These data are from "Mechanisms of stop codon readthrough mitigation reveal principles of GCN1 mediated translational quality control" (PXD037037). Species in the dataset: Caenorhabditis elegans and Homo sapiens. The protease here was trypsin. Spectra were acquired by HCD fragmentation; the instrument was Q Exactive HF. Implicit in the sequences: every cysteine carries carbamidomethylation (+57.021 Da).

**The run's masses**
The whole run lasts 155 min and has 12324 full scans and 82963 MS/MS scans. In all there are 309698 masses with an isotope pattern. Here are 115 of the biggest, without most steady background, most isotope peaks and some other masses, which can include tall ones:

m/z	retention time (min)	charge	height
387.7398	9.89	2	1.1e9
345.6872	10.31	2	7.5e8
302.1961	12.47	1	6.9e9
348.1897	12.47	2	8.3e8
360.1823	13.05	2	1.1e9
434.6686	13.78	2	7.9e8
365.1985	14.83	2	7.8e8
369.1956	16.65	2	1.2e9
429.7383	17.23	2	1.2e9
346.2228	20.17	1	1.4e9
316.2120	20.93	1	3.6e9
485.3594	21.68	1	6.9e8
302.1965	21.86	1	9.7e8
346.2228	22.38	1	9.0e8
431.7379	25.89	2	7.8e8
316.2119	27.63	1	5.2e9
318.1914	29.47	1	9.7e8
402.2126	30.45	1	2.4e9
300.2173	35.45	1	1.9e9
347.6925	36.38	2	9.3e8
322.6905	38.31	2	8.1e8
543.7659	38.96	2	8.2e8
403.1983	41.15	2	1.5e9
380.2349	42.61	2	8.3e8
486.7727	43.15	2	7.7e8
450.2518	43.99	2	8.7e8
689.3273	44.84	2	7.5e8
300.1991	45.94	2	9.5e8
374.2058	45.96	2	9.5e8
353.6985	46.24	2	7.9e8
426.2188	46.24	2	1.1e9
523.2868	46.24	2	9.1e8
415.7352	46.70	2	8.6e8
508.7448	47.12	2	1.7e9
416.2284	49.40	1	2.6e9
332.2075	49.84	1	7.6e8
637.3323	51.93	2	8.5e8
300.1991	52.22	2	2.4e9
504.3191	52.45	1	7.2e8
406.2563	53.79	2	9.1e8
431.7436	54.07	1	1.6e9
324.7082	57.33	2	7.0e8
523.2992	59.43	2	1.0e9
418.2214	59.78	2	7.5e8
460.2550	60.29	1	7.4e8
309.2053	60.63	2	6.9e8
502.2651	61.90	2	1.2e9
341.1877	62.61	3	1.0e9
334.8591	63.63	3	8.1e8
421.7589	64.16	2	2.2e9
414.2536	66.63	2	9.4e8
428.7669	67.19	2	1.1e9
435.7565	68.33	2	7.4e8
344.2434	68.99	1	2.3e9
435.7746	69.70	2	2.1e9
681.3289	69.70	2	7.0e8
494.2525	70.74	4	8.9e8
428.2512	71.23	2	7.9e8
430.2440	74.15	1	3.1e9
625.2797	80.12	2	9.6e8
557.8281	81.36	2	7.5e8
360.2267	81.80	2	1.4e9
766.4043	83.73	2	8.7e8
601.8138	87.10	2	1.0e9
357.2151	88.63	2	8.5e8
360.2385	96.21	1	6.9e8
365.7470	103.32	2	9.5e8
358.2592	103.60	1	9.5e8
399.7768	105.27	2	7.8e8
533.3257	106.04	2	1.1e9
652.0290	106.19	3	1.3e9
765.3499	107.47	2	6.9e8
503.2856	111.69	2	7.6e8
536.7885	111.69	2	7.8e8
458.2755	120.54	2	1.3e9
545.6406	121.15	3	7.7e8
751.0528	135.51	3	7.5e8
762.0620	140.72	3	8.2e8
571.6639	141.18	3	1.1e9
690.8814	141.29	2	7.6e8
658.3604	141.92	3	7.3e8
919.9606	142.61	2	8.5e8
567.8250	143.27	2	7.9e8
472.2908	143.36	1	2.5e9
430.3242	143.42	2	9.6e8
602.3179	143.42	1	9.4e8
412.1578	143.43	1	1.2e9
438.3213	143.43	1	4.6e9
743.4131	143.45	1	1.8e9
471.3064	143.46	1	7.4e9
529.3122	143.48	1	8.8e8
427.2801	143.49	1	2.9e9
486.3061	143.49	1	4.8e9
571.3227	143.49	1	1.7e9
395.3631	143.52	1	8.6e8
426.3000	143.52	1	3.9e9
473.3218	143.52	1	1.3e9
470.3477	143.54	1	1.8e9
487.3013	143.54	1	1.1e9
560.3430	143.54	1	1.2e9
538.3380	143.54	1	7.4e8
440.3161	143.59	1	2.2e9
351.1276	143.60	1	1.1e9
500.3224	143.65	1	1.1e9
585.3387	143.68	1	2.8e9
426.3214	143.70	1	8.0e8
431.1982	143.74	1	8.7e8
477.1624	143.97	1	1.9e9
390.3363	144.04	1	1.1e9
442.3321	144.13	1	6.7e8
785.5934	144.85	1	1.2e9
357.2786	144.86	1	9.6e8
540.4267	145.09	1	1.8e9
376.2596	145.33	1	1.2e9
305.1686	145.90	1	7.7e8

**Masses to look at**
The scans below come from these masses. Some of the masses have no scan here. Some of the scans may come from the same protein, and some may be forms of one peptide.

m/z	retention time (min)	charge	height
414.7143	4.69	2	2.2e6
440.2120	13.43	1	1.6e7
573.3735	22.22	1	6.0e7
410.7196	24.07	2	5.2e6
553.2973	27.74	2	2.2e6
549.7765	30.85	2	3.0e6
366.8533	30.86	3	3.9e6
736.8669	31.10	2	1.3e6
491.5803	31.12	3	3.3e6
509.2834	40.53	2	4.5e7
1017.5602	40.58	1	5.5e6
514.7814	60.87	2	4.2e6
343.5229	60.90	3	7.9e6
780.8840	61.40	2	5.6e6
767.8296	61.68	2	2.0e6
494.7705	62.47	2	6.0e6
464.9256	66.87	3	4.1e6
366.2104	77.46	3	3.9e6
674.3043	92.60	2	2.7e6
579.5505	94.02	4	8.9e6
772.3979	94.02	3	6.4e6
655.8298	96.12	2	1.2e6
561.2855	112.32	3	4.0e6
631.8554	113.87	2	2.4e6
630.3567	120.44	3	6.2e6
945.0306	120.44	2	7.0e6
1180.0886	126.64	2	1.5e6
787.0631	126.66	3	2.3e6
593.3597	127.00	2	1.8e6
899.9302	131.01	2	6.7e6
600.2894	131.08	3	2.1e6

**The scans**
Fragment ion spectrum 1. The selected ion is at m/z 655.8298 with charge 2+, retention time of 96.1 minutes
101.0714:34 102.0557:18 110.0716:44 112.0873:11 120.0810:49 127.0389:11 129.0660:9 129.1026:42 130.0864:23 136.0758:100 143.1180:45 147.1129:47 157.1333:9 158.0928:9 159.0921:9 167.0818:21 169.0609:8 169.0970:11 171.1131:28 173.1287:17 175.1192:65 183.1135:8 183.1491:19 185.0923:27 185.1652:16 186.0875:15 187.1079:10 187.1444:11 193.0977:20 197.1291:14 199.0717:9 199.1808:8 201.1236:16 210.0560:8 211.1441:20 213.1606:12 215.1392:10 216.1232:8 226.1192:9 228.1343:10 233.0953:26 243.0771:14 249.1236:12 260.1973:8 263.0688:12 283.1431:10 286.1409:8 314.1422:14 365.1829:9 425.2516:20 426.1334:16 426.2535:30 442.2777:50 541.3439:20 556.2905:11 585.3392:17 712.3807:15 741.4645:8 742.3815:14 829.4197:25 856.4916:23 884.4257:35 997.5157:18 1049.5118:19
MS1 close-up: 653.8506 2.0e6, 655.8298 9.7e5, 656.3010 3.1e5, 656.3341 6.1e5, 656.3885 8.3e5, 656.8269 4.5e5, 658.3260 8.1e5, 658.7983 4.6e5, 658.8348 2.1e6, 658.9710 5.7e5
Sequence: ANQLGDNFYIR
ID confidence: 0.98
Other candidates: nothing close
Peaks accounted for: immonium Q at 101.0714, immonium R-NH3 at 112.0873, immonium F at 120.0810, immonium Y at 136.0758, a2 at 158.0928, b2-NH3 at 169.0609, y1 at 175.1192, b2 at 186.0875, internal LGD at 286.1409, b3 at 314.1422, y5 at 712.3807, y7 at 884.4257, y8 at 997.5157

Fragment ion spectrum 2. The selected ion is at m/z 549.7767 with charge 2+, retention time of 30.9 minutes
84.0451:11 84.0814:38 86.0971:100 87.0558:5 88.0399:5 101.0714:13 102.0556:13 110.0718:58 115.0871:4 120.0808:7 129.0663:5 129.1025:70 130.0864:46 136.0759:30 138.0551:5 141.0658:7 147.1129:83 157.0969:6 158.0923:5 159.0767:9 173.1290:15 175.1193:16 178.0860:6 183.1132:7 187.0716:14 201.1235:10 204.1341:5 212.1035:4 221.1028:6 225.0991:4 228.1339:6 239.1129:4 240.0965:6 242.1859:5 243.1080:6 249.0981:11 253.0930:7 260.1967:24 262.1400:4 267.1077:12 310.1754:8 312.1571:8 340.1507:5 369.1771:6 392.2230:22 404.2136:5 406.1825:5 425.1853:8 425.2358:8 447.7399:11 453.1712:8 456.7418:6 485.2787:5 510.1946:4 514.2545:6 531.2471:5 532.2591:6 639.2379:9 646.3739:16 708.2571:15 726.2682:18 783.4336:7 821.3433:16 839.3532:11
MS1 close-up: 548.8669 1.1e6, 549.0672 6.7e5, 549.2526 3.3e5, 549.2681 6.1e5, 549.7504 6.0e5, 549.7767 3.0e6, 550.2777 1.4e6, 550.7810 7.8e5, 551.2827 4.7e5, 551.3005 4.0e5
Sequence: ADEHGESILK
ID confidence: 0.99
Other candidates: nothing close
Peaks accounted for: immonium E-H2O at 84.0451, immonium K-NH3 at 84.0814, immonium L/I at 86.0971, immonium D at 88.0399, immonium E at 102.0556, immonium H at 110.0718, y1-H2O at 129.1025, y1-NH3 at 130.0864, y1 at 147.1129, a2 at 159.0767, internal SI-CO at 173.1290, internal SI-H2O at 183.1132, b2 at 187.0716, internal SI at 201.1235, internal EH-CO at 239.1129, y2-H2O at 242.1859, internal EH-H2O at 249.0981, y2 at 260.1967, internal EH at 267.1077, y7++ at 392.2230, y8-H2O++ at 447.7399, b4 at 453.1712, y8++ at 456.7418, b5 at 510.1946, y9++ at 514.2545, b6 at 639.2379, y6 at 646.3739, b7-H2O at 708.2571, b7 at 726.2682, y7 at 783.4336, b8-H2O at 821.3433, b8 at 839.3532

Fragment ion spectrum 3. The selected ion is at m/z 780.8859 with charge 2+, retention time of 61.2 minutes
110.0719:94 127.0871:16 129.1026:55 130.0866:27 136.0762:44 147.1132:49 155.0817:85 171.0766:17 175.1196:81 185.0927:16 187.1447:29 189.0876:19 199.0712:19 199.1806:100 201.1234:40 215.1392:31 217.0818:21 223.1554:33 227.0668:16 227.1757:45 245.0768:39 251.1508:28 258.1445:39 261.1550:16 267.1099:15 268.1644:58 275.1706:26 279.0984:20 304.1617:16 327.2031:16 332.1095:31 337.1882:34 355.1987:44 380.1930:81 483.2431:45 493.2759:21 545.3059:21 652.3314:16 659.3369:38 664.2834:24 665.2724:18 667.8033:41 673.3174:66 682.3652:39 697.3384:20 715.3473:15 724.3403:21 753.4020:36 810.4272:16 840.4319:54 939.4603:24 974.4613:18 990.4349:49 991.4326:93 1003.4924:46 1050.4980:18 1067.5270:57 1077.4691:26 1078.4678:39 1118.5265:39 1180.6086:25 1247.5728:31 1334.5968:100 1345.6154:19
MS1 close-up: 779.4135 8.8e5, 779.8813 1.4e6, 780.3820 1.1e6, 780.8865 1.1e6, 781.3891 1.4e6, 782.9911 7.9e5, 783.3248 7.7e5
Sequence: ILSEDYSAHQIER
ID confidence: 0.99
Other candidates: nothing close
Peaks accounted for: immonium H at 110.0719, immonium Y at 136.0762, y1 at 175.1196, a2 at 199.1806, b2 at 227.1757, y2 at 304.1617, internal SED at 332.1095, y4 at 545.3059, y11++ at 667.8033, y5 at 682.3652, y12-H2O++ at 715.3473, y12++ at 724.3403, y6 at 753.4020, y7 at 840.4319, y8 at 1003.4924, y9 at 1118.5265, y10 at 1247.5728, y11 at 1334.5968

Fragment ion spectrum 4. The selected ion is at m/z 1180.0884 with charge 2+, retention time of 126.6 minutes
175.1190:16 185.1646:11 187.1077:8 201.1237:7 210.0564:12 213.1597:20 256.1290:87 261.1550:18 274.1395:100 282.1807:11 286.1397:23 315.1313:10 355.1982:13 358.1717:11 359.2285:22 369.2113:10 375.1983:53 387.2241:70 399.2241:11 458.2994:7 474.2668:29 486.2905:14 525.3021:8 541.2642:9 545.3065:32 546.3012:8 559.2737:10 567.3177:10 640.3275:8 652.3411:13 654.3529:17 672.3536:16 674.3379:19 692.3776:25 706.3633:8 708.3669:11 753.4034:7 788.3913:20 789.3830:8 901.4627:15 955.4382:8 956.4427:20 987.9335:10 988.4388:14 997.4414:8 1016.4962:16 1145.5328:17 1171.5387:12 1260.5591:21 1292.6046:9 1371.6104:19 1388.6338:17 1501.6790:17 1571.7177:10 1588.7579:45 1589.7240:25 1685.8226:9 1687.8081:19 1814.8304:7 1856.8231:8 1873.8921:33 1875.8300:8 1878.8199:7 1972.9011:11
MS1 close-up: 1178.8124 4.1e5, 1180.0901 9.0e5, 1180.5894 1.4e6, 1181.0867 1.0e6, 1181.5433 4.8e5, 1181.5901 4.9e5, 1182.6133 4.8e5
Sequence: SSVIVGEVSLQDEDLNEAVNNK
ID confidence: 0.99
Other candidates: nothing close
Peaks accounted for: internal VI-CO at 185.1646, internal SV at 187.1077, internal SL at 201.1237, internal VI at 213.1597, b3-H2O at 256.1290, y2 at 261.1550, b3 at 274.1395, internal VGE at 286.1397, internal NEA at 315.1313, y3-NH3 at 358.1717, a4 at 359.2285, b4-H2O at 369.2113, y3 at 375.1983, b4 at 387.2241, internal IVGE at 399.2241, a5 at 458.2994, y4 at 474.2668, b5 at 486.2905, b6-H2O at 525.3021, y5 at 545.3065, b7-H2O at 654.3529, b7 at 672.3536, y6 at 674.3379, b8-H2O at 753.4034, y7 at 788.3913, y8 at 901.4627, y9 at 1016.4962, y10 at 1145.5328, y11 at 1260.5591, y12-NH3 at 1371.6104, y12 at 1388.6338, y14-NH3 at 1571.7177, y14 at 1588.7579, b16 at 1685.8226, y15 at 1687.8081, b17 at 1814.8304, y17-NH3 at 1856.8231, y17 at 1873.8921

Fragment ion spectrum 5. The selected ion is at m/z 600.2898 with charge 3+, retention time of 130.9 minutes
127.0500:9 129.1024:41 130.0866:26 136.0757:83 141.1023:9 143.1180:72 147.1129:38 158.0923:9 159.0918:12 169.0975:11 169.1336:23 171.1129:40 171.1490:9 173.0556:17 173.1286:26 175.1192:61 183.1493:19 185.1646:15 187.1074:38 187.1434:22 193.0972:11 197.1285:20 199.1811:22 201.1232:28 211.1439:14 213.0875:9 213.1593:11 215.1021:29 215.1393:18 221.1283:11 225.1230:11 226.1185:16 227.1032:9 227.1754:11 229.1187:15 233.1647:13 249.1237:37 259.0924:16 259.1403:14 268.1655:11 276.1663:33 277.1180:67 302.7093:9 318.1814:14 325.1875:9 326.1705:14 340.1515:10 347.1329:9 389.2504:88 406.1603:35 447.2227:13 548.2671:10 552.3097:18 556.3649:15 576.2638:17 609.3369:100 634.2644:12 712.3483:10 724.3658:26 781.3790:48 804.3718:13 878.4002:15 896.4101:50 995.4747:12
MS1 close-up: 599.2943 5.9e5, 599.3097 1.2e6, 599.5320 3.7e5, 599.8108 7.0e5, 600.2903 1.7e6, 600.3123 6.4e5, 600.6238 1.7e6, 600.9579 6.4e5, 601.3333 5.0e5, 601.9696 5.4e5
Sequence: AVFEELDVDGDGYITR
ID confidence: 0.99
Other candidates: nothing close
Peaks accounted for: immonium Y at 136.0757, a2 at 143.1180, y1-NH3 at 158.0923, b2 at 171.1129, internal DG at 173.0556, y1 at 175.1192, internal DV-CO at 187.1074, internal IT-CO at 187.1434, internal IT-H2O at 197.1285, internal LD-CO at 201.1232, internal DV at 215.1021, internal IT at 215.1393, internal LD at 229.1187, internal FE-CO at 249.1237, internal EE at 259.0924, y2-NH3 at 259.1403, y2 at 276.1663, internal FE at 277.1180, b3 at 318.1814, y3 at 389.2504, internal FEE at 406.1603, b4 at 447.2227, a5 at 548.2671, y4 at 552.3097, b5 at 576.2638, y5 at 609.3369, y6 at 724.3658, y7 at 781.3790, b7 at 804.3718, y8-H2O at 878.4002, y8 at 896.4101, y9 at 995.4747

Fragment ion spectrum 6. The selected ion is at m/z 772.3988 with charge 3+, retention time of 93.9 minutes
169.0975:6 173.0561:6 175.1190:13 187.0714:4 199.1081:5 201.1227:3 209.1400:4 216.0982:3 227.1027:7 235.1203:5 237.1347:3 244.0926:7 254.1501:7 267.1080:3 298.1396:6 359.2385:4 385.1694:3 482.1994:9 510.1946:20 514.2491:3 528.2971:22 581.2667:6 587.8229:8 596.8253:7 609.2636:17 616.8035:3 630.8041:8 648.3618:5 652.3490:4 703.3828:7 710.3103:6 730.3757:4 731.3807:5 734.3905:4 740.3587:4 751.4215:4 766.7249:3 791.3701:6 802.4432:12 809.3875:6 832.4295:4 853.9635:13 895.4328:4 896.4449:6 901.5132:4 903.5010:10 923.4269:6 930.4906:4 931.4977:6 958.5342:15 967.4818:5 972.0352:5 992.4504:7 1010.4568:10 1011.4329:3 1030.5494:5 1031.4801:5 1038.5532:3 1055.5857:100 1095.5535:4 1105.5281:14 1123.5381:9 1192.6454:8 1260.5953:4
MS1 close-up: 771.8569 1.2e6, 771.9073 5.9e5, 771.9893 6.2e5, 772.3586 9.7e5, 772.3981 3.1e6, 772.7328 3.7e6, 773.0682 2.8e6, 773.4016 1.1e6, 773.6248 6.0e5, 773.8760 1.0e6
Sequence: DGAEHVTVNSLHPGVVNTELAR
ID confidence: 0.99
Other candidates: nothing close
Peaks accounted for: b2 at 173.0561, y1 at 175.1190, internal VT at 201.1227, internal HV-CO at 209.1400, a3 at 216.0982, internal HP at 235.1203, internal HV at 237.1347, b3 at 244.0926, internal PGV at 254.1501, internal EH at 267.1080, y3 at 359.2385, a5 at 482.1994, b5 at 510.1946, y10++ at 528.2971, a6 at 581.2667, y11-H2O++ at 587.8229, y11++ at 596.8253, b6 at 609.2636, b12++ at 630.8041, b7 at 710.3103, precursor-NH3+++ at 766.7249, b8-H2O at 791.3701, y7 at 802.4432, b8 at 809.3875, y16++ at 853.9635, a9 at 895.4328, y8 at 901.5132, y17++ at 903.5010, b9 at 923.4269, y9 at 958.5342, y18++ at 972.0352, b10-H2O at 992.4504, b10 at 1010.4568, y10-NH3 at 1038.5532, y10 at 1055.5857, b11-H2O at 1105.5281, b11 at 1123.5381, y11 at 1192.6454, b12 at 1260.5953

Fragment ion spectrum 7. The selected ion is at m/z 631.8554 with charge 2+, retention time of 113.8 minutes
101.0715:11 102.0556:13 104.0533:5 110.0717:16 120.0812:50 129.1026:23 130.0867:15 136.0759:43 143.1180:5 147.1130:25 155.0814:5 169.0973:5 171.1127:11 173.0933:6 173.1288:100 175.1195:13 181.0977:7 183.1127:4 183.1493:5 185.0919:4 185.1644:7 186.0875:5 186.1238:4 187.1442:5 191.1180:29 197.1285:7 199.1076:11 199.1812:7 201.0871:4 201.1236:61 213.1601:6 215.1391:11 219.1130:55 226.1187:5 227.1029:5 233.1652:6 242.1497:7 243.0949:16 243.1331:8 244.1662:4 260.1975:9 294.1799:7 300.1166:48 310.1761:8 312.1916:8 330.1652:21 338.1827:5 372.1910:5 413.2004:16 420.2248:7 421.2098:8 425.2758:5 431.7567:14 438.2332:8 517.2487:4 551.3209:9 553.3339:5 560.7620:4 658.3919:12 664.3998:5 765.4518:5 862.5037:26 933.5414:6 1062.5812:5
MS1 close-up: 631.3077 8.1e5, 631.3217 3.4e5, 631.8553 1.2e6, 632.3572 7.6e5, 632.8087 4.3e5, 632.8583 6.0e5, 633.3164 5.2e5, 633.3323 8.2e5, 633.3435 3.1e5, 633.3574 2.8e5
Sequence: SLEAPTLLQYK
ID confidence: 0.99
Other candidates: nothing close
Peaks accounted for: immonium Q at 101.0715, immonium E at 102.0556, y1-H2O at 129.1026, y1-NH3 at 130.0867, immonium Y at 136.0759, y1 at 147.1130, internal AP at 169.0973, internal PT-CO at 171.1127, internal EA-CO at 173.0933, a2 at 173.1288, internal PT-H2O at 181.0977, b2-H2O at 183.1127, internal TL-CO at 187.1442, internal TL-H2O at 197.1285, internal PT at 199.1076, internal EA at 201.0871, b2 at 201.1236, internal TL at 215.1391, internal LQ at 242.1497, internal LE at 243.1331, internal PTL-H2O at 294.1799, y2 at 310.1761, internal PTL at 312.1916, b3 at 330.1652, y3-H2O at 420.2248, y3-NH3 at 421.2098, internal PTLL at 425.2758, y7++ at 431.7567, y3 at 438.2332, y4 at 551.3209, internal PTLLQ at 553.3339, y5 at 664.3998, y6 at 765.4518, y7 at 862.5037, y8 at 933.5414, y9 at 1062.5812

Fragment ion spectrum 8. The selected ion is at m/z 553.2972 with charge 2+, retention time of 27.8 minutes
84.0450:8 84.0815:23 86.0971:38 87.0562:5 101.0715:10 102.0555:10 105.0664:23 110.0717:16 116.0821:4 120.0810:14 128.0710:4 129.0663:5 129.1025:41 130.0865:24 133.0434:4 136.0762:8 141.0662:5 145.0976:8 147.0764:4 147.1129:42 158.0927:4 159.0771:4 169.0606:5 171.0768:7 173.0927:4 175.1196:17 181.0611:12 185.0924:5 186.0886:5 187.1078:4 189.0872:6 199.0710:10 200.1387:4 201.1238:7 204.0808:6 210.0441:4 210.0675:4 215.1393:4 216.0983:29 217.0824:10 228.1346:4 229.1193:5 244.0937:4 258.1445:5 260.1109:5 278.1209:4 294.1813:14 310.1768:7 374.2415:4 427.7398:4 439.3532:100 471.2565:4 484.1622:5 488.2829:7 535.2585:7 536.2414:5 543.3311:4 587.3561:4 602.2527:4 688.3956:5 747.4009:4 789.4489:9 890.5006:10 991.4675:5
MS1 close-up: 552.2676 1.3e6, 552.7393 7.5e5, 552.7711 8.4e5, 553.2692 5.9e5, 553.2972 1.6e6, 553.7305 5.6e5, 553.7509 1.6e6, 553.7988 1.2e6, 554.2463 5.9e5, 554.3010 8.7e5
Sequence: SQTTTVNNLK
ID confidence: 0.99
Other candidates: nothing close
Peaks accounted for: immonium Q-NH3 at 84.0450, immonium K-NH3 at 84.0815, immonium L/I at 86.0971, immonium N at 87.0562, immonium Q at 101.0715, y1-H2O at 129.1025, y1-NH3 at 130.0865, y1 at 147.1129, b2-NH3 at 199.0710, b2 at 216.0983, y5++ at 294.1813, y3 at 374.2415, y4-NH3 at 471.2565, y4 at 488.2829, y5 at 587.3561, y6 at 688.3956, y7 at 789.4489, y8 at 890.5006

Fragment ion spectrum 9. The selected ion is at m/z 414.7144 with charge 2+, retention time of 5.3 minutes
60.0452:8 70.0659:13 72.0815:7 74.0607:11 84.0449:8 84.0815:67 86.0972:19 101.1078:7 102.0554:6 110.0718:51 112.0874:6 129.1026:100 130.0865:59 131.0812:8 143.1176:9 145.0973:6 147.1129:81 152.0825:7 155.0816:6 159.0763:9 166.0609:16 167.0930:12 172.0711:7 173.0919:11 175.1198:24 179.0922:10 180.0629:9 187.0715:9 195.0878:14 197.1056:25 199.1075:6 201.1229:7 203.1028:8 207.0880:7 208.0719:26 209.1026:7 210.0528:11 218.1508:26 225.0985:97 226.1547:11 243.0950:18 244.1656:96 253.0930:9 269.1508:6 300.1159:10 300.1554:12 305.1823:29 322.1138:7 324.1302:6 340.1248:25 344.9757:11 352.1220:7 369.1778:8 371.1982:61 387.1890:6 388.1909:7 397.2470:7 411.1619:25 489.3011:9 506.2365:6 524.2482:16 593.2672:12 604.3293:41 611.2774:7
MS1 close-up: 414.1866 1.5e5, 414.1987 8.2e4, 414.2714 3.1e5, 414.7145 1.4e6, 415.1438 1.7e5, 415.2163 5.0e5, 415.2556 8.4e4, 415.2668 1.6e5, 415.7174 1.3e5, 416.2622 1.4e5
Sequence: not identified

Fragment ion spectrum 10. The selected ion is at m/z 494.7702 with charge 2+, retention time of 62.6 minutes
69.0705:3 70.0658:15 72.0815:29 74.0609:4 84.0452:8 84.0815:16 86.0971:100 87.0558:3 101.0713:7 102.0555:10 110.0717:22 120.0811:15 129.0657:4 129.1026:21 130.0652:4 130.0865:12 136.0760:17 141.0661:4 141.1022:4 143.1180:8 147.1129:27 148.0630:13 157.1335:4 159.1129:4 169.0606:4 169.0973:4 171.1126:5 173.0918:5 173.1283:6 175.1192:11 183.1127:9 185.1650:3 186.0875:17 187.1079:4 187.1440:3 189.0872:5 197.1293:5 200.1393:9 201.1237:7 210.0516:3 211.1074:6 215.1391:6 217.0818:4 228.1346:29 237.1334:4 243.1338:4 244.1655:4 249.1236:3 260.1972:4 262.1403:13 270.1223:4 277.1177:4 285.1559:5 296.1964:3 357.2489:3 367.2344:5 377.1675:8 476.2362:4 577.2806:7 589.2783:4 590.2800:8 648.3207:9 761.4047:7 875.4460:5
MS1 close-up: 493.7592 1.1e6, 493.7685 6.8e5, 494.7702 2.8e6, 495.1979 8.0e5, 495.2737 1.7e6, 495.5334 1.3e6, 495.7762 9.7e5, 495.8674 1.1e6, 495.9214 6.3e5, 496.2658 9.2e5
Sequence: INLATVDDK
ID confidence: 0.99
Other candidates: nothing close
Peaks accounted for: immonium V at 72.0815, immonium T at 74.0609, immonium K-NH3 at 84.0815, immonium L/I at 86.0971, immonium N at 87.0558, y1-H2O at 129.1026, y1-NH3 at 130.0865, y1 at 147.1129, internal AT at 173.0918, internal TV-CO at 173.1283, internal TV-H2O at 183.1127, a2 at 200.1393, internal TV at 201.1237, b2-NH3 at 211.1074, b2 at 228.1346, y2 at 262.1403, y3 at 377.1675, y4 at 476.2362, y5 at 577.2806, y6 at 648.3207, y7 at 761.4047, y8 at 875.4460

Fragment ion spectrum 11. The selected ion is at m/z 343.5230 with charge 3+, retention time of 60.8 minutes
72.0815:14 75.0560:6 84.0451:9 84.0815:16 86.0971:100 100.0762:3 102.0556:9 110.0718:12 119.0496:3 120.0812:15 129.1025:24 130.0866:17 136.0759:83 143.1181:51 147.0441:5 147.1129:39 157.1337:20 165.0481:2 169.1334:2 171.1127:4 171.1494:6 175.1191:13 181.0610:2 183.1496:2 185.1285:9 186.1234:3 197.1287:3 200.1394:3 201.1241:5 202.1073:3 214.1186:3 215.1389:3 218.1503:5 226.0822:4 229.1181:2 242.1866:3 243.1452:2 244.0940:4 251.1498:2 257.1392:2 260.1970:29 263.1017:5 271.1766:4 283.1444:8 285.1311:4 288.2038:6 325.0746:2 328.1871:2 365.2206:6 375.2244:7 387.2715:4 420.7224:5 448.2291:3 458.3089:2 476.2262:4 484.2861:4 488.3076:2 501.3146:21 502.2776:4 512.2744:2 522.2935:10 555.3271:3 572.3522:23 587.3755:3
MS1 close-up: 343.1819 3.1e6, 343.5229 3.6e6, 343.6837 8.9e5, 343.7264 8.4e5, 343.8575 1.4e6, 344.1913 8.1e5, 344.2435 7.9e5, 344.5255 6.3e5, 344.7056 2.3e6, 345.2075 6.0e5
Sequence: GIENIHFAK
ID confidence: 0.99
Other candidates: nothing close
Peaks accounted for: immonium E-H2O at 84.0451, immonium K-NH3 at 84.0815, immonium L/I at 86.0971, immonium E at 102.0556, immonium H at 110.0718, immonium F at 120.0812, y1-H2O at 129.1025, y1-NH3 at 130.0866, a2 at 143.1181, y1 at 147.1129, b2 at 171.1127, y2-H2O at 200.1394, y2-NH3 at 201.1241, y2 at 218.1503, y3 at 365.2206, y7-H2O++ at 420.7224, y4 at 502.2776

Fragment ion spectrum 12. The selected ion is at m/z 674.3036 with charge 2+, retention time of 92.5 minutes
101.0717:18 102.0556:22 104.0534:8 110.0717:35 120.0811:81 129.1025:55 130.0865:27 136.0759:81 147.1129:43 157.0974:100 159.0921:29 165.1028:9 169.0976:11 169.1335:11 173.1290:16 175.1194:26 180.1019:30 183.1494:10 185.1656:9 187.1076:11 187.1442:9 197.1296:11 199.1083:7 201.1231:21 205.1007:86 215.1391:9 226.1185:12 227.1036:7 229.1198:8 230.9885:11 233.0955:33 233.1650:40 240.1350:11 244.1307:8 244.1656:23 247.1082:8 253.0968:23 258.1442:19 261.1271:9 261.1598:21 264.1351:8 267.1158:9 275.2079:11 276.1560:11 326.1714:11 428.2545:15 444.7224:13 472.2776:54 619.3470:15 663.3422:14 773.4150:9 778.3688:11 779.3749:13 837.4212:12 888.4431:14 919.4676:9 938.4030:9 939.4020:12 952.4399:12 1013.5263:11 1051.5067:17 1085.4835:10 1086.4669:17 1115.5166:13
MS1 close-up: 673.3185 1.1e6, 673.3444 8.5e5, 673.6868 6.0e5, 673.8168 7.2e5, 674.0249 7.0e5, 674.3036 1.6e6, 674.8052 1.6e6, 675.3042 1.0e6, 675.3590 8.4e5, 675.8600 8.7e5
Sequence: TMYDAM(+15.99)FPVEK
ID confidence: 0.99
Other candidates: nothing close
Peaks accounted for: immonium E at 102.0556, immonium M at 104.0534, immonium F at 120.0811, y1-H2O at 129.1025, y1-NH3 at 130.0865, immonium Y at 136.0759, y1 at 147.1129, a2 at 205.1007, b2 at 233.0955, y2-H2O at 258.1442, y2 at 276.1560, internal PVE at 326.1714, y4 at 472.2776, y5 at 619.3470, y7 at 837.4212, y8-CH4SO at 888.4431, y8 at 952.4399, y9-CH4SO at 1051.5067, y9 at 1115.5166

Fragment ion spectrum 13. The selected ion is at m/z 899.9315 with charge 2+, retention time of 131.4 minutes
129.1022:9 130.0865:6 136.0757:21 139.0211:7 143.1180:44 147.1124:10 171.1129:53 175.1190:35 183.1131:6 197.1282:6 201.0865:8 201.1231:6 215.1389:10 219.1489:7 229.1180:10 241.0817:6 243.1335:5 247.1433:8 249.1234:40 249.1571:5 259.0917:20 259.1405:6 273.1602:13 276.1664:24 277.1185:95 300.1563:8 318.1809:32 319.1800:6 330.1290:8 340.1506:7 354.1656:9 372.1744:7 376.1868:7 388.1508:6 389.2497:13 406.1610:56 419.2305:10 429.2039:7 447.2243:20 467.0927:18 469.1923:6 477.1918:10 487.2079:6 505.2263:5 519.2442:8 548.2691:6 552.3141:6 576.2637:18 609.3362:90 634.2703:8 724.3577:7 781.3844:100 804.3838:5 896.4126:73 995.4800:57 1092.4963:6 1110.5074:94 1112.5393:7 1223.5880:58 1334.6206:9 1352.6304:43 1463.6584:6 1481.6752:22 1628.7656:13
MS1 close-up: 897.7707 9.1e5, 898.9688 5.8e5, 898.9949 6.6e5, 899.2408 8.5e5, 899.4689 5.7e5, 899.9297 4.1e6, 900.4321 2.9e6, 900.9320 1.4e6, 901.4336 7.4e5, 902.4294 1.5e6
The same neutral mass as scan 5, in a different charge state. Shared peaks include that scan's y2, y3, y4, y5, y6, y7, y8 and y9.
Sequence: AVFEELDVDGDGYITR
ID confidence: 0.99
Other candidates: nothing close
Peaks accounted for: immonium Y at 136.0757, a2 at 143.1180, b2 at 171.1129, y1 at 175.1190, internal IT-H2O at 197.1282, internal LD-CO at 201.1231, internal IT at 215.1389, internal VF-CO at 219.1489, internal LD at 229.1180, internal EE-H2O at 241.0817, internal EL at 243.1335, internal VF at 247.1433, internal FE-CO at 249.1234, internal EE at 259.0917, y2-NH3 at 259.1405, y2 at 276.1664, internal FE at 277.1185, b3 at 318.1809, internal DVD at 330.1290, internal EEL-H2O at 354.1656, internal EEL at 372.1744, internal VFE at 376.1868, internal FEE-H2O at 388.1508, y3 at 389.2497, internal FEE at 406.1610, a4 at 419.2305, b4 at 447.2243, internal VFEE at 505.2263, internal FEEL at 519.2442, a5 at 548.2691, y4 at 552.3141, b5 at 576.2637, y5 at 609.3362, y6 at 724.3577, y7 at 781.3844, b7 at 804.3838, y8 at 896.4126, y9 at 995.4800, y10-H2O at 1092.4963, y10 at 1110.5074, y11 at 1223.5880, y12-H2O at 1334.6206, y12 at 1352.6304, y13-H2O at 1463.6584, y13 at 1481.6752

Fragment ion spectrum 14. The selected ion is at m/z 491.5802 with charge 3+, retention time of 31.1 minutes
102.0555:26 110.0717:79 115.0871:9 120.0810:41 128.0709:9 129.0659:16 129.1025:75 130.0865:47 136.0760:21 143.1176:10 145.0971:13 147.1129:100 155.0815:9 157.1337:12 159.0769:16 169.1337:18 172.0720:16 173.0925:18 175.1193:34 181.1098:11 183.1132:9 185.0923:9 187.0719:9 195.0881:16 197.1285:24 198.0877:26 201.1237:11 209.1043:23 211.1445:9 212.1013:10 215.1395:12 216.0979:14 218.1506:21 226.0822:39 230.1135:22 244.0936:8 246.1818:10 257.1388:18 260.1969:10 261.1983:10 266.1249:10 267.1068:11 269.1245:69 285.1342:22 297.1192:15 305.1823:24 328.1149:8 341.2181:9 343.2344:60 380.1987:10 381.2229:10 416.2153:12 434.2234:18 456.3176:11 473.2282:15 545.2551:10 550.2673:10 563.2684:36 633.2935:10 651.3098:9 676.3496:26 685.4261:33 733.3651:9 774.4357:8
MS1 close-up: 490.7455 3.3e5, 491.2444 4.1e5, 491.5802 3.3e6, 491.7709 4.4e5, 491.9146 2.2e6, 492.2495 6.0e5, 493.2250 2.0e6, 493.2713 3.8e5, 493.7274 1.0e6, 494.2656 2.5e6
Sequence: LEHSTTQIEESAK
ID confidence: 0.99
Other candidates: nothing close
Peaks accounted for: immonium E at 102.0555, immonium H at 110.0717, y1-H2O at 129.1025, y1-NH3 at 130.0865, y1 at 147.1129, y2-NH3 at 201.1237, y4-NH3++ at 209.1043, a2 at 215.1395, y2 at 218.1506, y3 at 305.1823, b3 at 380.1987, y4-H2O at 416.2153, y4 at 434.2234, y5-H2O at 545.2551, b5-H2O at 550.2673, y5 at 563.2684, b6-H2O at 651.3098, y6 at 676.3496

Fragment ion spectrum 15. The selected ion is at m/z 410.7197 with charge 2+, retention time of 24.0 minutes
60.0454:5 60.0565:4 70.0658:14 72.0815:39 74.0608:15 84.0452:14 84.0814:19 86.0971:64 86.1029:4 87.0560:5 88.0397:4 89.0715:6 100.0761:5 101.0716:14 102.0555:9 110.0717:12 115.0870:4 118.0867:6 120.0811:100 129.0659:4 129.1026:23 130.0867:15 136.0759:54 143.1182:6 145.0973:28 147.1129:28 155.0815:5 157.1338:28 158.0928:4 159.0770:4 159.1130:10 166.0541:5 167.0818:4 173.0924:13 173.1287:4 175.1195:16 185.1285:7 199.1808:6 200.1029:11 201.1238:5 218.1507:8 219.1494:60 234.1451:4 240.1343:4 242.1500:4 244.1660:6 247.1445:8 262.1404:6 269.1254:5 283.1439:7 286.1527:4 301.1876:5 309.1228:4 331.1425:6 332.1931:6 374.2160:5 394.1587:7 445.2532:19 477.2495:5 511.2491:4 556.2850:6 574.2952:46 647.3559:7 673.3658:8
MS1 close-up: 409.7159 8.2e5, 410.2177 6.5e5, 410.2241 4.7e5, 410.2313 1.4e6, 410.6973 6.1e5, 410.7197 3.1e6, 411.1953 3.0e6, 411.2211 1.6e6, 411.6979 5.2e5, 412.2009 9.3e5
Sequence: FVEAAQR
ID confidence: 0.99
Other candidates: nothing close
Peaks accounted for: immonium V at 72.0815, immonium E-H2O at 84.0452, immonium Q at 101.0716, immonium E at 102.0555, immonium F at 120.0811, y1-NH3 at 158.0928, y1 at 175.1195, a2 at 219.1494, b2 at 247.1445, y2-NH3 at 286.1527, y3 at 374.2160, y4 at 445.2532, y5-H2O at 556.2850, y5 at 574.2952, y6 at 673.3658

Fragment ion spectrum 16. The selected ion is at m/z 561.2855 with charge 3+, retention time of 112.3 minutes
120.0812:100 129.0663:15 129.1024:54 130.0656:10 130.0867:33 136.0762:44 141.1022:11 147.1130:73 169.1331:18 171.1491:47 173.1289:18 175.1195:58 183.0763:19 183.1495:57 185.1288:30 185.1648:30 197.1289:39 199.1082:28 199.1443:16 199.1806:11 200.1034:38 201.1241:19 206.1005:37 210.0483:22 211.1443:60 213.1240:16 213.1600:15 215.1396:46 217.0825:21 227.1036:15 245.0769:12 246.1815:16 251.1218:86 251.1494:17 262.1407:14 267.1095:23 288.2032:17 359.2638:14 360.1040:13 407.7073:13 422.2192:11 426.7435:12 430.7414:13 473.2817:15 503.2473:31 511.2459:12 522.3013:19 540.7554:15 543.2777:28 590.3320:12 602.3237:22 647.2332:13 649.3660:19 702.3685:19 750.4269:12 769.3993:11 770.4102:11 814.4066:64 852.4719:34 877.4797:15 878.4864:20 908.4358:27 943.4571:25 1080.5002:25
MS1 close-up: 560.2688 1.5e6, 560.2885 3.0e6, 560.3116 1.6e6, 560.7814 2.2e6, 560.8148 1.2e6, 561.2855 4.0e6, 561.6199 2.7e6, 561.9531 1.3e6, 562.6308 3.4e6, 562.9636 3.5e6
Sequence: MFPLIHEPDEGLQR
ID confidence: 0.90
Other candidates: nothing close
Peaks accounted for: immonium F at 120.0812, y1 at 175.1195, a2 at 251.1218, y7++ at 407.7073, y4 at 473.2817, b9++ at 540.7554, internal PLIHE at 590.3320, y5 at 602.3237, y12++ at 702.3685, y7 at 814.4066, y8 at 943.4571, b9 at 1080.5002

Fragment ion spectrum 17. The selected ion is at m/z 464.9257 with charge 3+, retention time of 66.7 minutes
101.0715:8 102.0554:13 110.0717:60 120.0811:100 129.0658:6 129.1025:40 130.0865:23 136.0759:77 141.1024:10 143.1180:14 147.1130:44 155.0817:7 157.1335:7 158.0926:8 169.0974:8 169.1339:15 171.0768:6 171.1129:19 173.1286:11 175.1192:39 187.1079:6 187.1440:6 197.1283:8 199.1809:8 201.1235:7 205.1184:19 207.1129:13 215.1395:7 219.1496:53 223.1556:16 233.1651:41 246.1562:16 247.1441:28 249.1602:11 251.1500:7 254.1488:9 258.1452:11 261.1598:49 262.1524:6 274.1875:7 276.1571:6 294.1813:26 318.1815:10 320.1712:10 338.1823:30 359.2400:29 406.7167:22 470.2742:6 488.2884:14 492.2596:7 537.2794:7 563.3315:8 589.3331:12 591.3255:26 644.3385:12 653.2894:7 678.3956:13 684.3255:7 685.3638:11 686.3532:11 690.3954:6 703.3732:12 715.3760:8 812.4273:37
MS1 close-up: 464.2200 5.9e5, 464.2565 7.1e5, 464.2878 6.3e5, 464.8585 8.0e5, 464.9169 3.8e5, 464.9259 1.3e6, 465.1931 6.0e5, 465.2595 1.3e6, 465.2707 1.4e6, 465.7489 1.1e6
Against scan 6, the neutral mass is about 922.42 Da lighter. The peaks in common include scan 6's y1 and y3. Moved by the same mass: scan 6's b11 to 201.1235 (b2 here), b12 to 338.1823 (b3 here).
Sequence: SLHPGVVNTELAR
ID confidence: 0.99
Other candidates: nothing close
Peaks accounted for: immonium E at 102.0554, immonium H at 110.0717, y1-NH3 at 158.0926, a2 at 173.1286, y1 at 175.1192, b2 at 201.1235, y2 at 246.1562, internal PGV at 254.1488, b3-H2O at 320.1712, b3 at 338.1823, y3 at 359.2400, y4-H2O at 470.2742, y4 at 488.2884, b5 at 492.2596, a6 at 563.3315, y5 at 589.3331, b6 at 591.3255, y6-H2O at 685.3638, y6-NH3 at 686.3532, b7 at 690.3954, y6 at 703.3732

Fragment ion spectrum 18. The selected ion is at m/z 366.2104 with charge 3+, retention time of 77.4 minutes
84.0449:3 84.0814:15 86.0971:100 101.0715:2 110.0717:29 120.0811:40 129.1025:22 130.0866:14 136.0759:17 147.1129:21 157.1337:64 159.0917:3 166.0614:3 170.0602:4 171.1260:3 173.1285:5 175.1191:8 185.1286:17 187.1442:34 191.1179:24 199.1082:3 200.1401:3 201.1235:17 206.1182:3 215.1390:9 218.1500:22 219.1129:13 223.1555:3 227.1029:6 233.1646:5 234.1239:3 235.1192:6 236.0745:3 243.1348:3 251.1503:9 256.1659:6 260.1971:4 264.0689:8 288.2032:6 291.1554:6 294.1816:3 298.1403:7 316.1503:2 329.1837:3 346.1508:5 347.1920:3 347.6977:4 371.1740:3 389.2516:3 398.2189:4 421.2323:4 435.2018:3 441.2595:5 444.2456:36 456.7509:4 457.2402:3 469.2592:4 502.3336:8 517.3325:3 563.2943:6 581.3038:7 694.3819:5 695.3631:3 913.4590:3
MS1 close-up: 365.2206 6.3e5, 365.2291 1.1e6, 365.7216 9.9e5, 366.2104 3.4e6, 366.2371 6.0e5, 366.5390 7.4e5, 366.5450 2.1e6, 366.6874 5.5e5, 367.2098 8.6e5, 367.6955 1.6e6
Sequence: ALAFLHPEAK
ID confidence: 0.99
Other candidates: nothing close
Peaks accounted for: immonium E-H2O at 84.0449, immonium K-NH3 at 84.0814, immonium L/I at 86.0971, immonium H at 110.0717, immonium F at 120.0811, y1-H2O at 129.1025, y1-NH3 at 130.0866, y1 at 147.1129, a2 at 157.1337, b2 at 185.1286, internal AF-CO at 191.1179, internal PE-CO at 199.1082, y2-H2O at 200.1401, y2-NH3 at 201.1235, y2 at 218.1500, internal AF at 219.1129, internal LH-CO at 223.1555, internal PE at 227.1029, internal HP at 235.1192, internal LH at 251.1503, b3 at 256.1659, y5++ at 291.1554, internal PEA at 298.1403, y3-H2O at 329.1837, y3 at 347.1920, y6++ at 347.6977, internal FLH at 398.2189, y7++ at 421.2323, internal HPEA at 435.2018, y4 at 444.2456, y8++ at 456.7509, internal AFLH at 469.2592, y5-H2O at 563.2943, y5 at 581.3038, y6 at 694.3819

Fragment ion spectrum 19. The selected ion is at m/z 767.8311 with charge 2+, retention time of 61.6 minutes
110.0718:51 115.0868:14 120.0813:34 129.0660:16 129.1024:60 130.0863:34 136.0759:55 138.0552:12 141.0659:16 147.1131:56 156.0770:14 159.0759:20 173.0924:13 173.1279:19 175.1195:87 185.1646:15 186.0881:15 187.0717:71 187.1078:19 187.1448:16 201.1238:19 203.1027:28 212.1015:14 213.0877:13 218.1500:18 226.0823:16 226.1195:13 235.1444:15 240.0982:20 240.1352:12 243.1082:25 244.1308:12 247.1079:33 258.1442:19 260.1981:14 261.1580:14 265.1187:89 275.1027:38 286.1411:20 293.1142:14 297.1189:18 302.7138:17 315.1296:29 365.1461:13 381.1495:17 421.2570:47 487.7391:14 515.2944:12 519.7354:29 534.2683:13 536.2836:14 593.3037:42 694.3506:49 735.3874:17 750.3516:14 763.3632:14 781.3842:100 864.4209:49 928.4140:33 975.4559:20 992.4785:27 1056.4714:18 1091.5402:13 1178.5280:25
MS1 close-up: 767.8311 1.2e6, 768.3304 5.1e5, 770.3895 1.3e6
Sequence: EYGEQM(+15.99)STGDFVR
ID confidence: 0.99
Other candidates: nothing close
Peaks accounted for: immonium F at 120.0813, immonium Y at 136.0759, y1 at 175.1195, a2 at 265.1187, b2-H2O at 275.1027, b2 at 293.1142, internal GEQ-H2O at 297.1189, internal GEQ at 315.1296, y3 at 421.2570, y9-H2O++ at 519.7354, y4 at 536.2836, y5 at 593.3037, y6 at 694.3506, y7-H2O at 763.3632, y7 at 781.3842, y8-CH4SO at 864.4209, y8 at 928.4140, y9-CH4SO at 992.4785, y9 at 1056.4714

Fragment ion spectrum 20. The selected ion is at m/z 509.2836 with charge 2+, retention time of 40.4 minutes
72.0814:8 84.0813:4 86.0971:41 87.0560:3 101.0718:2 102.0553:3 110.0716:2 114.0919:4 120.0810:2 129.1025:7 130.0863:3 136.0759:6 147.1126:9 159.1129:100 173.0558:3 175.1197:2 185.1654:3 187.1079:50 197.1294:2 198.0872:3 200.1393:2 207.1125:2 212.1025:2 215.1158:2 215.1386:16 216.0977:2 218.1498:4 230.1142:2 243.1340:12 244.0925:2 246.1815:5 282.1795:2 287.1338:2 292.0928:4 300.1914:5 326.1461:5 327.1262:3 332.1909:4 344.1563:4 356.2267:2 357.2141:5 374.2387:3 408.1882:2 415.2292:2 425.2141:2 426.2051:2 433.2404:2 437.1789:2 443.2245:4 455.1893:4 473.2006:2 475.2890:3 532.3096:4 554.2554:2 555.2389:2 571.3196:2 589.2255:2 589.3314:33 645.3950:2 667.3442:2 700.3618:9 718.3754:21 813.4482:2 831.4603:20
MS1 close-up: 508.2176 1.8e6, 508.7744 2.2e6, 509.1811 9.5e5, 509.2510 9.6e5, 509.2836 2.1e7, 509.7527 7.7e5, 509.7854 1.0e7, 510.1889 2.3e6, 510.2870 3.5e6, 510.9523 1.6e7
Sequence: SVLEGGTQVK
ID confidence: 0.99
Other candidates: nothing close
Peaks accounted for: immonium V at 72.0814, immonium K-NH3 at 84.0813, immonium L/I at 86.0971, immonium Q at 101.0718, immonium E at 102.0553, y1-H2O at 129.1025, y1-NH3 at 130.0863, y1 at 147.1126, a2 at 159.1129, b2 at 187.1079, internal GGT-H2O at 198.0872, internal TQ-H2O at 212.1025, internal LE-CO at 215.1386, internal GGT at 216.0977, internal TQ at 230.1142, internal LE at 243.1340, internal EGG at 244.0925, y2 at 246.1815, b3-H2O at 282.1795, internal GTQ at 287.1338, b3 at 300.1914, internal GGTQ at 344.1563, y3-H2O at 356.2267, y3-NH3 at 357.2141, y3 at 374.2387, y4 at 475.2890, y5 at 532.3096, y6-H2O at 571.3196, y6 at 589.3314, y7-H2O at 700.3618, y7 at 718.3754, y8-H2O at 813.4482, y8 at 831.4603

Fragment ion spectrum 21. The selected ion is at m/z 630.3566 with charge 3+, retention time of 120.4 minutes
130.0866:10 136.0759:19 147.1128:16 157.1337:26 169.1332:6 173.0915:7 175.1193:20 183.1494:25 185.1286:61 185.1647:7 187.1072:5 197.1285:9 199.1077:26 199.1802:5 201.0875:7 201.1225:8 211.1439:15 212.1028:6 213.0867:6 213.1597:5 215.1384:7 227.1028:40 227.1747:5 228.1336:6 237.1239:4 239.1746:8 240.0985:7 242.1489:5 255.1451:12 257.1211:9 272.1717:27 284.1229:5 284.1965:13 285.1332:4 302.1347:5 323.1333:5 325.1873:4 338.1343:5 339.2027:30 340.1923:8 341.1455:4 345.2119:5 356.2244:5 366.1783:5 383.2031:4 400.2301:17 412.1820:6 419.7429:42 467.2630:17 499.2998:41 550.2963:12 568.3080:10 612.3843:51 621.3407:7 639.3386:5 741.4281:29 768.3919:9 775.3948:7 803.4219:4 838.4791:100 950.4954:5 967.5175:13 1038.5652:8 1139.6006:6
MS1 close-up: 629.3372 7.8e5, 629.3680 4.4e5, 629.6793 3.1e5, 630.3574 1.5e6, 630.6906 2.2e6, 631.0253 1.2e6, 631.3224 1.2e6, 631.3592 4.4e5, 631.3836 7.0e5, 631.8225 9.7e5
Sequence: LAVPIQQTAEPEIVQPR
ID confidence: 0.99
Other candidates: nothing close
Peaks accounted for: a2 at 157.1337, internal VP-CO at 169.1332, internal TA at 173.0915, y1 at 175.1193, internal PI-CO at 183.1494, b2 at 185.1286, internal IV-CO at 185.1647, internal VP at 197.1285, internal EP-CO at 199.1077, internal AE at 201.0875, internal PI at 211.1439, internal IV at 213.1597, internal EP at 227.1028, internal VQ at 228.1336, internal IQ at 242.1489, y2-NH3 at 255.1451, y2 at 272.1717, internal TAE-H2O at 284.1229, b3 at 284.1965, internal TAE at 302.1347, internal VQP at 325.1873, internal PIQ at 339.2027, y3-NH3 at 383.2031, y3 at 400.2301, y7++ at 419.7429, internal PIQQ at 467.2630, y4 at 499.2998, internal PIQQT at 568.3080, y5 at 612.3843, y6 at 741.4281, y7 at 838.4791, y8-NH3 at 950.4954, y8 at 967.5175, y9 at 1038.5652, y10 at 1139.6006

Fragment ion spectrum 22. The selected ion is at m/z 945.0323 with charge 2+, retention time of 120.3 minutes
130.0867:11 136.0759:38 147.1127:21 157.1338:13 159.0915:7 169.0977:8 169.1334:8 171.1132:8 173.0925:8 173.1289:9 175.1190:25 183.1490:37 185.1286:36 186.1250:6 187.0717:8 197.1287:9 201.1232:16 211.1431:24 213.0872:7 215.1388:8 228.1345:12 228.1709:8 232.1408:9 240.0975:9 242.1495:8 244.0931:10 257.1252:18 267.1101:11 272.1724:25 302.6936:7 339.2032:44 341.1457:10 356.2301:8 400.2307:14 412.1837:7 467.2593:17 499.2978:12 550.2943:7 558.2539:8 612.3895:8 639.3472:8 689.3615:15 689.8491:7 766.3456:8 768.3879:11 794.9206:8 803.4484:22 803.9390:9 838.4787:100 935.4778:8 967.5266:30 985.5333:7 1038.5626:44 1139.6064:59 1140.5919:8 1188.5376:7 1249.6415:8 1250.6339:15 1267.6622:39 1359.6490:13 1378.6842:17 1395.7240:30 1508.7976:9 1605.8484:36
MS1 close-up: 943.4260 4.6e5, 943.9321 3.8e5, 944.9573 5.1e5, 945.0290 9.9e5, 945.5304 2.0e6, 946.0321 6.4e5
The same neutral mass as scan 21, at another charge and at about the same time. The peaks in common include scan 21's y2, y3, y4, y5, y7, y8, y9 and y10.
Sequence: LAVPIQQTAEPEIVQPR
ID confidence: 0.99
Other candidates: nothing close
Peaks accounted for: a2 at 157.1338, internal VP-CO at 169.1334, internal AV at 171.1132, internal TA at 173.0925, y1 at 175.1190, internal PI-CO at 183.1490, b2 at 185.1286, internal VP at 197.1287, internal PI at 211.1431, internal VQ at 228.1345, internal IQ at 242.1495, internal QQ at 257.1252, y2 at 272.1724, internal PIQ at 339.2032, y3 at 400.2307, internal PIQQ at 467.2593, y4 at 499.2978, y5 at 612.3895, internal PIQQTA at 639.3472, y12-H2O++ at 689.3615, y12-NH3++ at 689.8491, y14-NH3++ at 794.9206, y7 at 838.4787, y8 at 967.5266, y9 at 1038.5626, y10 at 1139.6064, y11-H2O at 1249.6415, y11-NH3 at 1250.6339, y11 at 1267.6622, y12-NH3 at 1378.6842, y12 at 1395.7240, y13 at 1508.7976, y14 at 1605.8484

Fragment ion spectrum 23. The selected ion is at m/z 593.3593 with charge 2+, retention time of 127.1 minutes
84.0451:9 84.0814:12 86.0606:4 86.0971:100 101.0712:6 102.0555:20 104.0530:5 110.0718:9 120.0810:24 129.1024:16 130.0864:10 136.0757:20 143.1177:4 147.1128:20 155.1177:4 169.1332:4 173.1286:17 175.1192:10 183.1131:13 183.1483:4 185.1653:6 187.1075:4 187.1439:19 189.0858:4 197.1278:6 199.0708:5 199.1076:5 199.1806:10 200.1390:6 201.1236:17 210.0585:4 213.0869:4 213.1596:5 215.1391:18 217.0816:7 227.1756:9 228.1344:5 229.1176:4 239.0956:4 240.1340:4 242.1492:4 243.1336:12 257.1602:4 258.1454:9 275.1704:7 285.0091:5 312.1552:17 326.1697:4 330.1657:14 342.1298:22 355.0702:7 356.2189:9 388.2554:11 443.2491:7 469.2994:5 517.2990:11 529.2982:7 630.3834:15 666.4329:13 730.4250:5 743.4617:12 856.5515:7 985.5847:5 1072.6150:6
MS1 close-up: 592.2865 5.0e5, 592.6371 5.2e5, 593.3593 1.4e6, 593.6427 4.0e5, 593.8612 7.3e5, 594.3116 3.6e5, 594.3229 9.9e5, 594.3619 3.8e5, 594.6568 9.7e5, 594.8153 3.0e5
Sequence: LSELLIELQK
ID confidence: 0.99
Other candidates: nothing close
Peaks accounted for: immonium E-H2O at 84.0451, immonium K-NH3 at 84.0814, immonium L/I at 86.0971, immonium Q at 101.0712, immonium E at 102.0555, y1-H2O at 129.1024, y1-NH3 at 130.0864, y1 at 147.1128, a2 at 173.1286, b2-H2O at 183.1131, internal SE-CO at 189.0858, internal SE-H2O at 199.0708, internal LL-CO at 199.1806, b2 at 201.1236, internal EL-CO at 215.1391, internal SE at 217.0816, internal LL at 227.1756, internal LQ at 242.1492, internal EL at 243.1336, y2-H2O at 257.1602, y2-NH3 at 258.1454, y2 at 275.1704, b3-H2O at 312.1552, b3 at 330.1657, internal ELL at 356.2189, y3 at 388.2554, b4 at 443.2491, internal ELLI at 469.2994, y4 at 517.2990, y5 at 630.3834, y6 at 743.4617, y7 at 856.5515, y8 at 985.5847, y9 at 1072.6150

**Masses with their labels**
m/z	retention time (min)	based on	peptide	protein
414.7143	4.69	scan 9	unlabelled	-
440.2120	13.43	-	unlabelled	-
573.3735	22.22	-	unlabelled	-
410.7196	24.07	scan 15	FVEAAQR	csn-4
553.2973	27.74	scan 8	SQTTTVNNLK	F44B9.5
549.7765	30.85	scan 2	ADEHGESILK	csn-4
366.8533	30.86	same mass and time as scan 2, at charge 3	ADEHGESILK	csn-4
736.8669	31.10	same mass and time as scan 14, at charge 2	LEHSTTQIEESAK	cogc-4
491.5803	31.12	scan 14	LEHSTTQIEESAK	cogc-4
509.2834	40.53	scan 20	SVLEGGTQVK	F08B12.4
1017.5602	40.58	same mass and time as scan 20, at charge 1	SVLEGGTQVK	F08B12.4
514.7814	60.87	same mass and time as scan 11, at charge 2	GIENIHFAK	ugt-39
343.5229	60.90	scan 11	GIENIHFAK	ugt-39
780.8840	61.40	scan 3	ILSEDYSAHQIER	vit-1
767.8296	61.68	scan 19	EYGEQM(+15.99)STGDFVR	ugt-39
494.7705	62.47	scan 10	INLATVDDK	dhs-22
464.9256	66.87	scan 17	SLHPGVVNTELAR	dhs-22
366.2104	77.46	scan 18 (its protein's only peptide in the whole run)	ALAFLHPEAK	nhr-49 (rests on one peptide)
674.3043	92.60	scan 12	TMYDAM(+15.99)FPVEK	kin-2
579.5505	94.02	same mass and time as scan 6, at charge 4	DGAEHVTVNSLHPGVVNTELAR	dhs-22
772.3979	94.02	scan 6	DGAEHVTVNSLHPGVVNTELAR	dhs-22
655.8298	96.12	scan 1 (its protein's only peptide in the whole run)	ANQLGDNFYIR	zoo-1 (rests on one peptide)
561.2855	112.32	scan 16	MFPLIHEPDEGLQR	cogc-4
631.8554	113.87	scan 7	SLEAPTLLQYK	pigt-1
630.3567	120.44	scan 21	LAVPIQQTAEPEIVQPR	tli-1
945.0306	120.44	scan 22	LAVPIQQTAEPEIVQPR	tli-1
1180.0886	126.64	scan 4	SSVIVGEVSLQDEDLNEAVNNK	Sjogren's syndrome/scleroderma autoantigen 1 (Autoantigen p27) (G5EEN7)
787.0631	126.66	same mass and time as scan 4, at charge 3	SSVIVGEVSLQDEDLNEAVNNK	Sjogren's syndrome/scleroderma autoantigen 1 (Autoantigen p27) (G5EEN7)
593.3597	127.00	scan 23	LSELLIELQK	cogc-4
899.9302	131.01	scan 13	AVFEELDVDGDGYITR	cal-5
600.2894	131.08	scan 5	AVFEELDVDGDGYITR	cal-5

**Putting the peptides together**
- Scans 2 and 15: 2 peptides of COP9 signalosome complex subunit 4 (csn-4, Q9N359). These scans cover residues 214-220 and 304-313 of its 412 residues.
- Scans 6, 10 and 17: 3 peptides of DeHydrogenases, Short chain (dhs-22, Q9XVS9). These scans cover residues 193-201 and 231-252 of its 333 residues.
- Scans 11 and 19: 2 peptides of glucuronosyltransferase (ugt-39, H2KZP8). These scans cover residues 82-94 and 343-351 of its 523 residues.
- Scans 14, 16 and 23: 3 peptides of Conserved oligomeric Golgi complex subunit 4 (cogc-4, Q95XZ0). These scans cover residues 231-244, 571-580 and 599-611 of its 801 residues.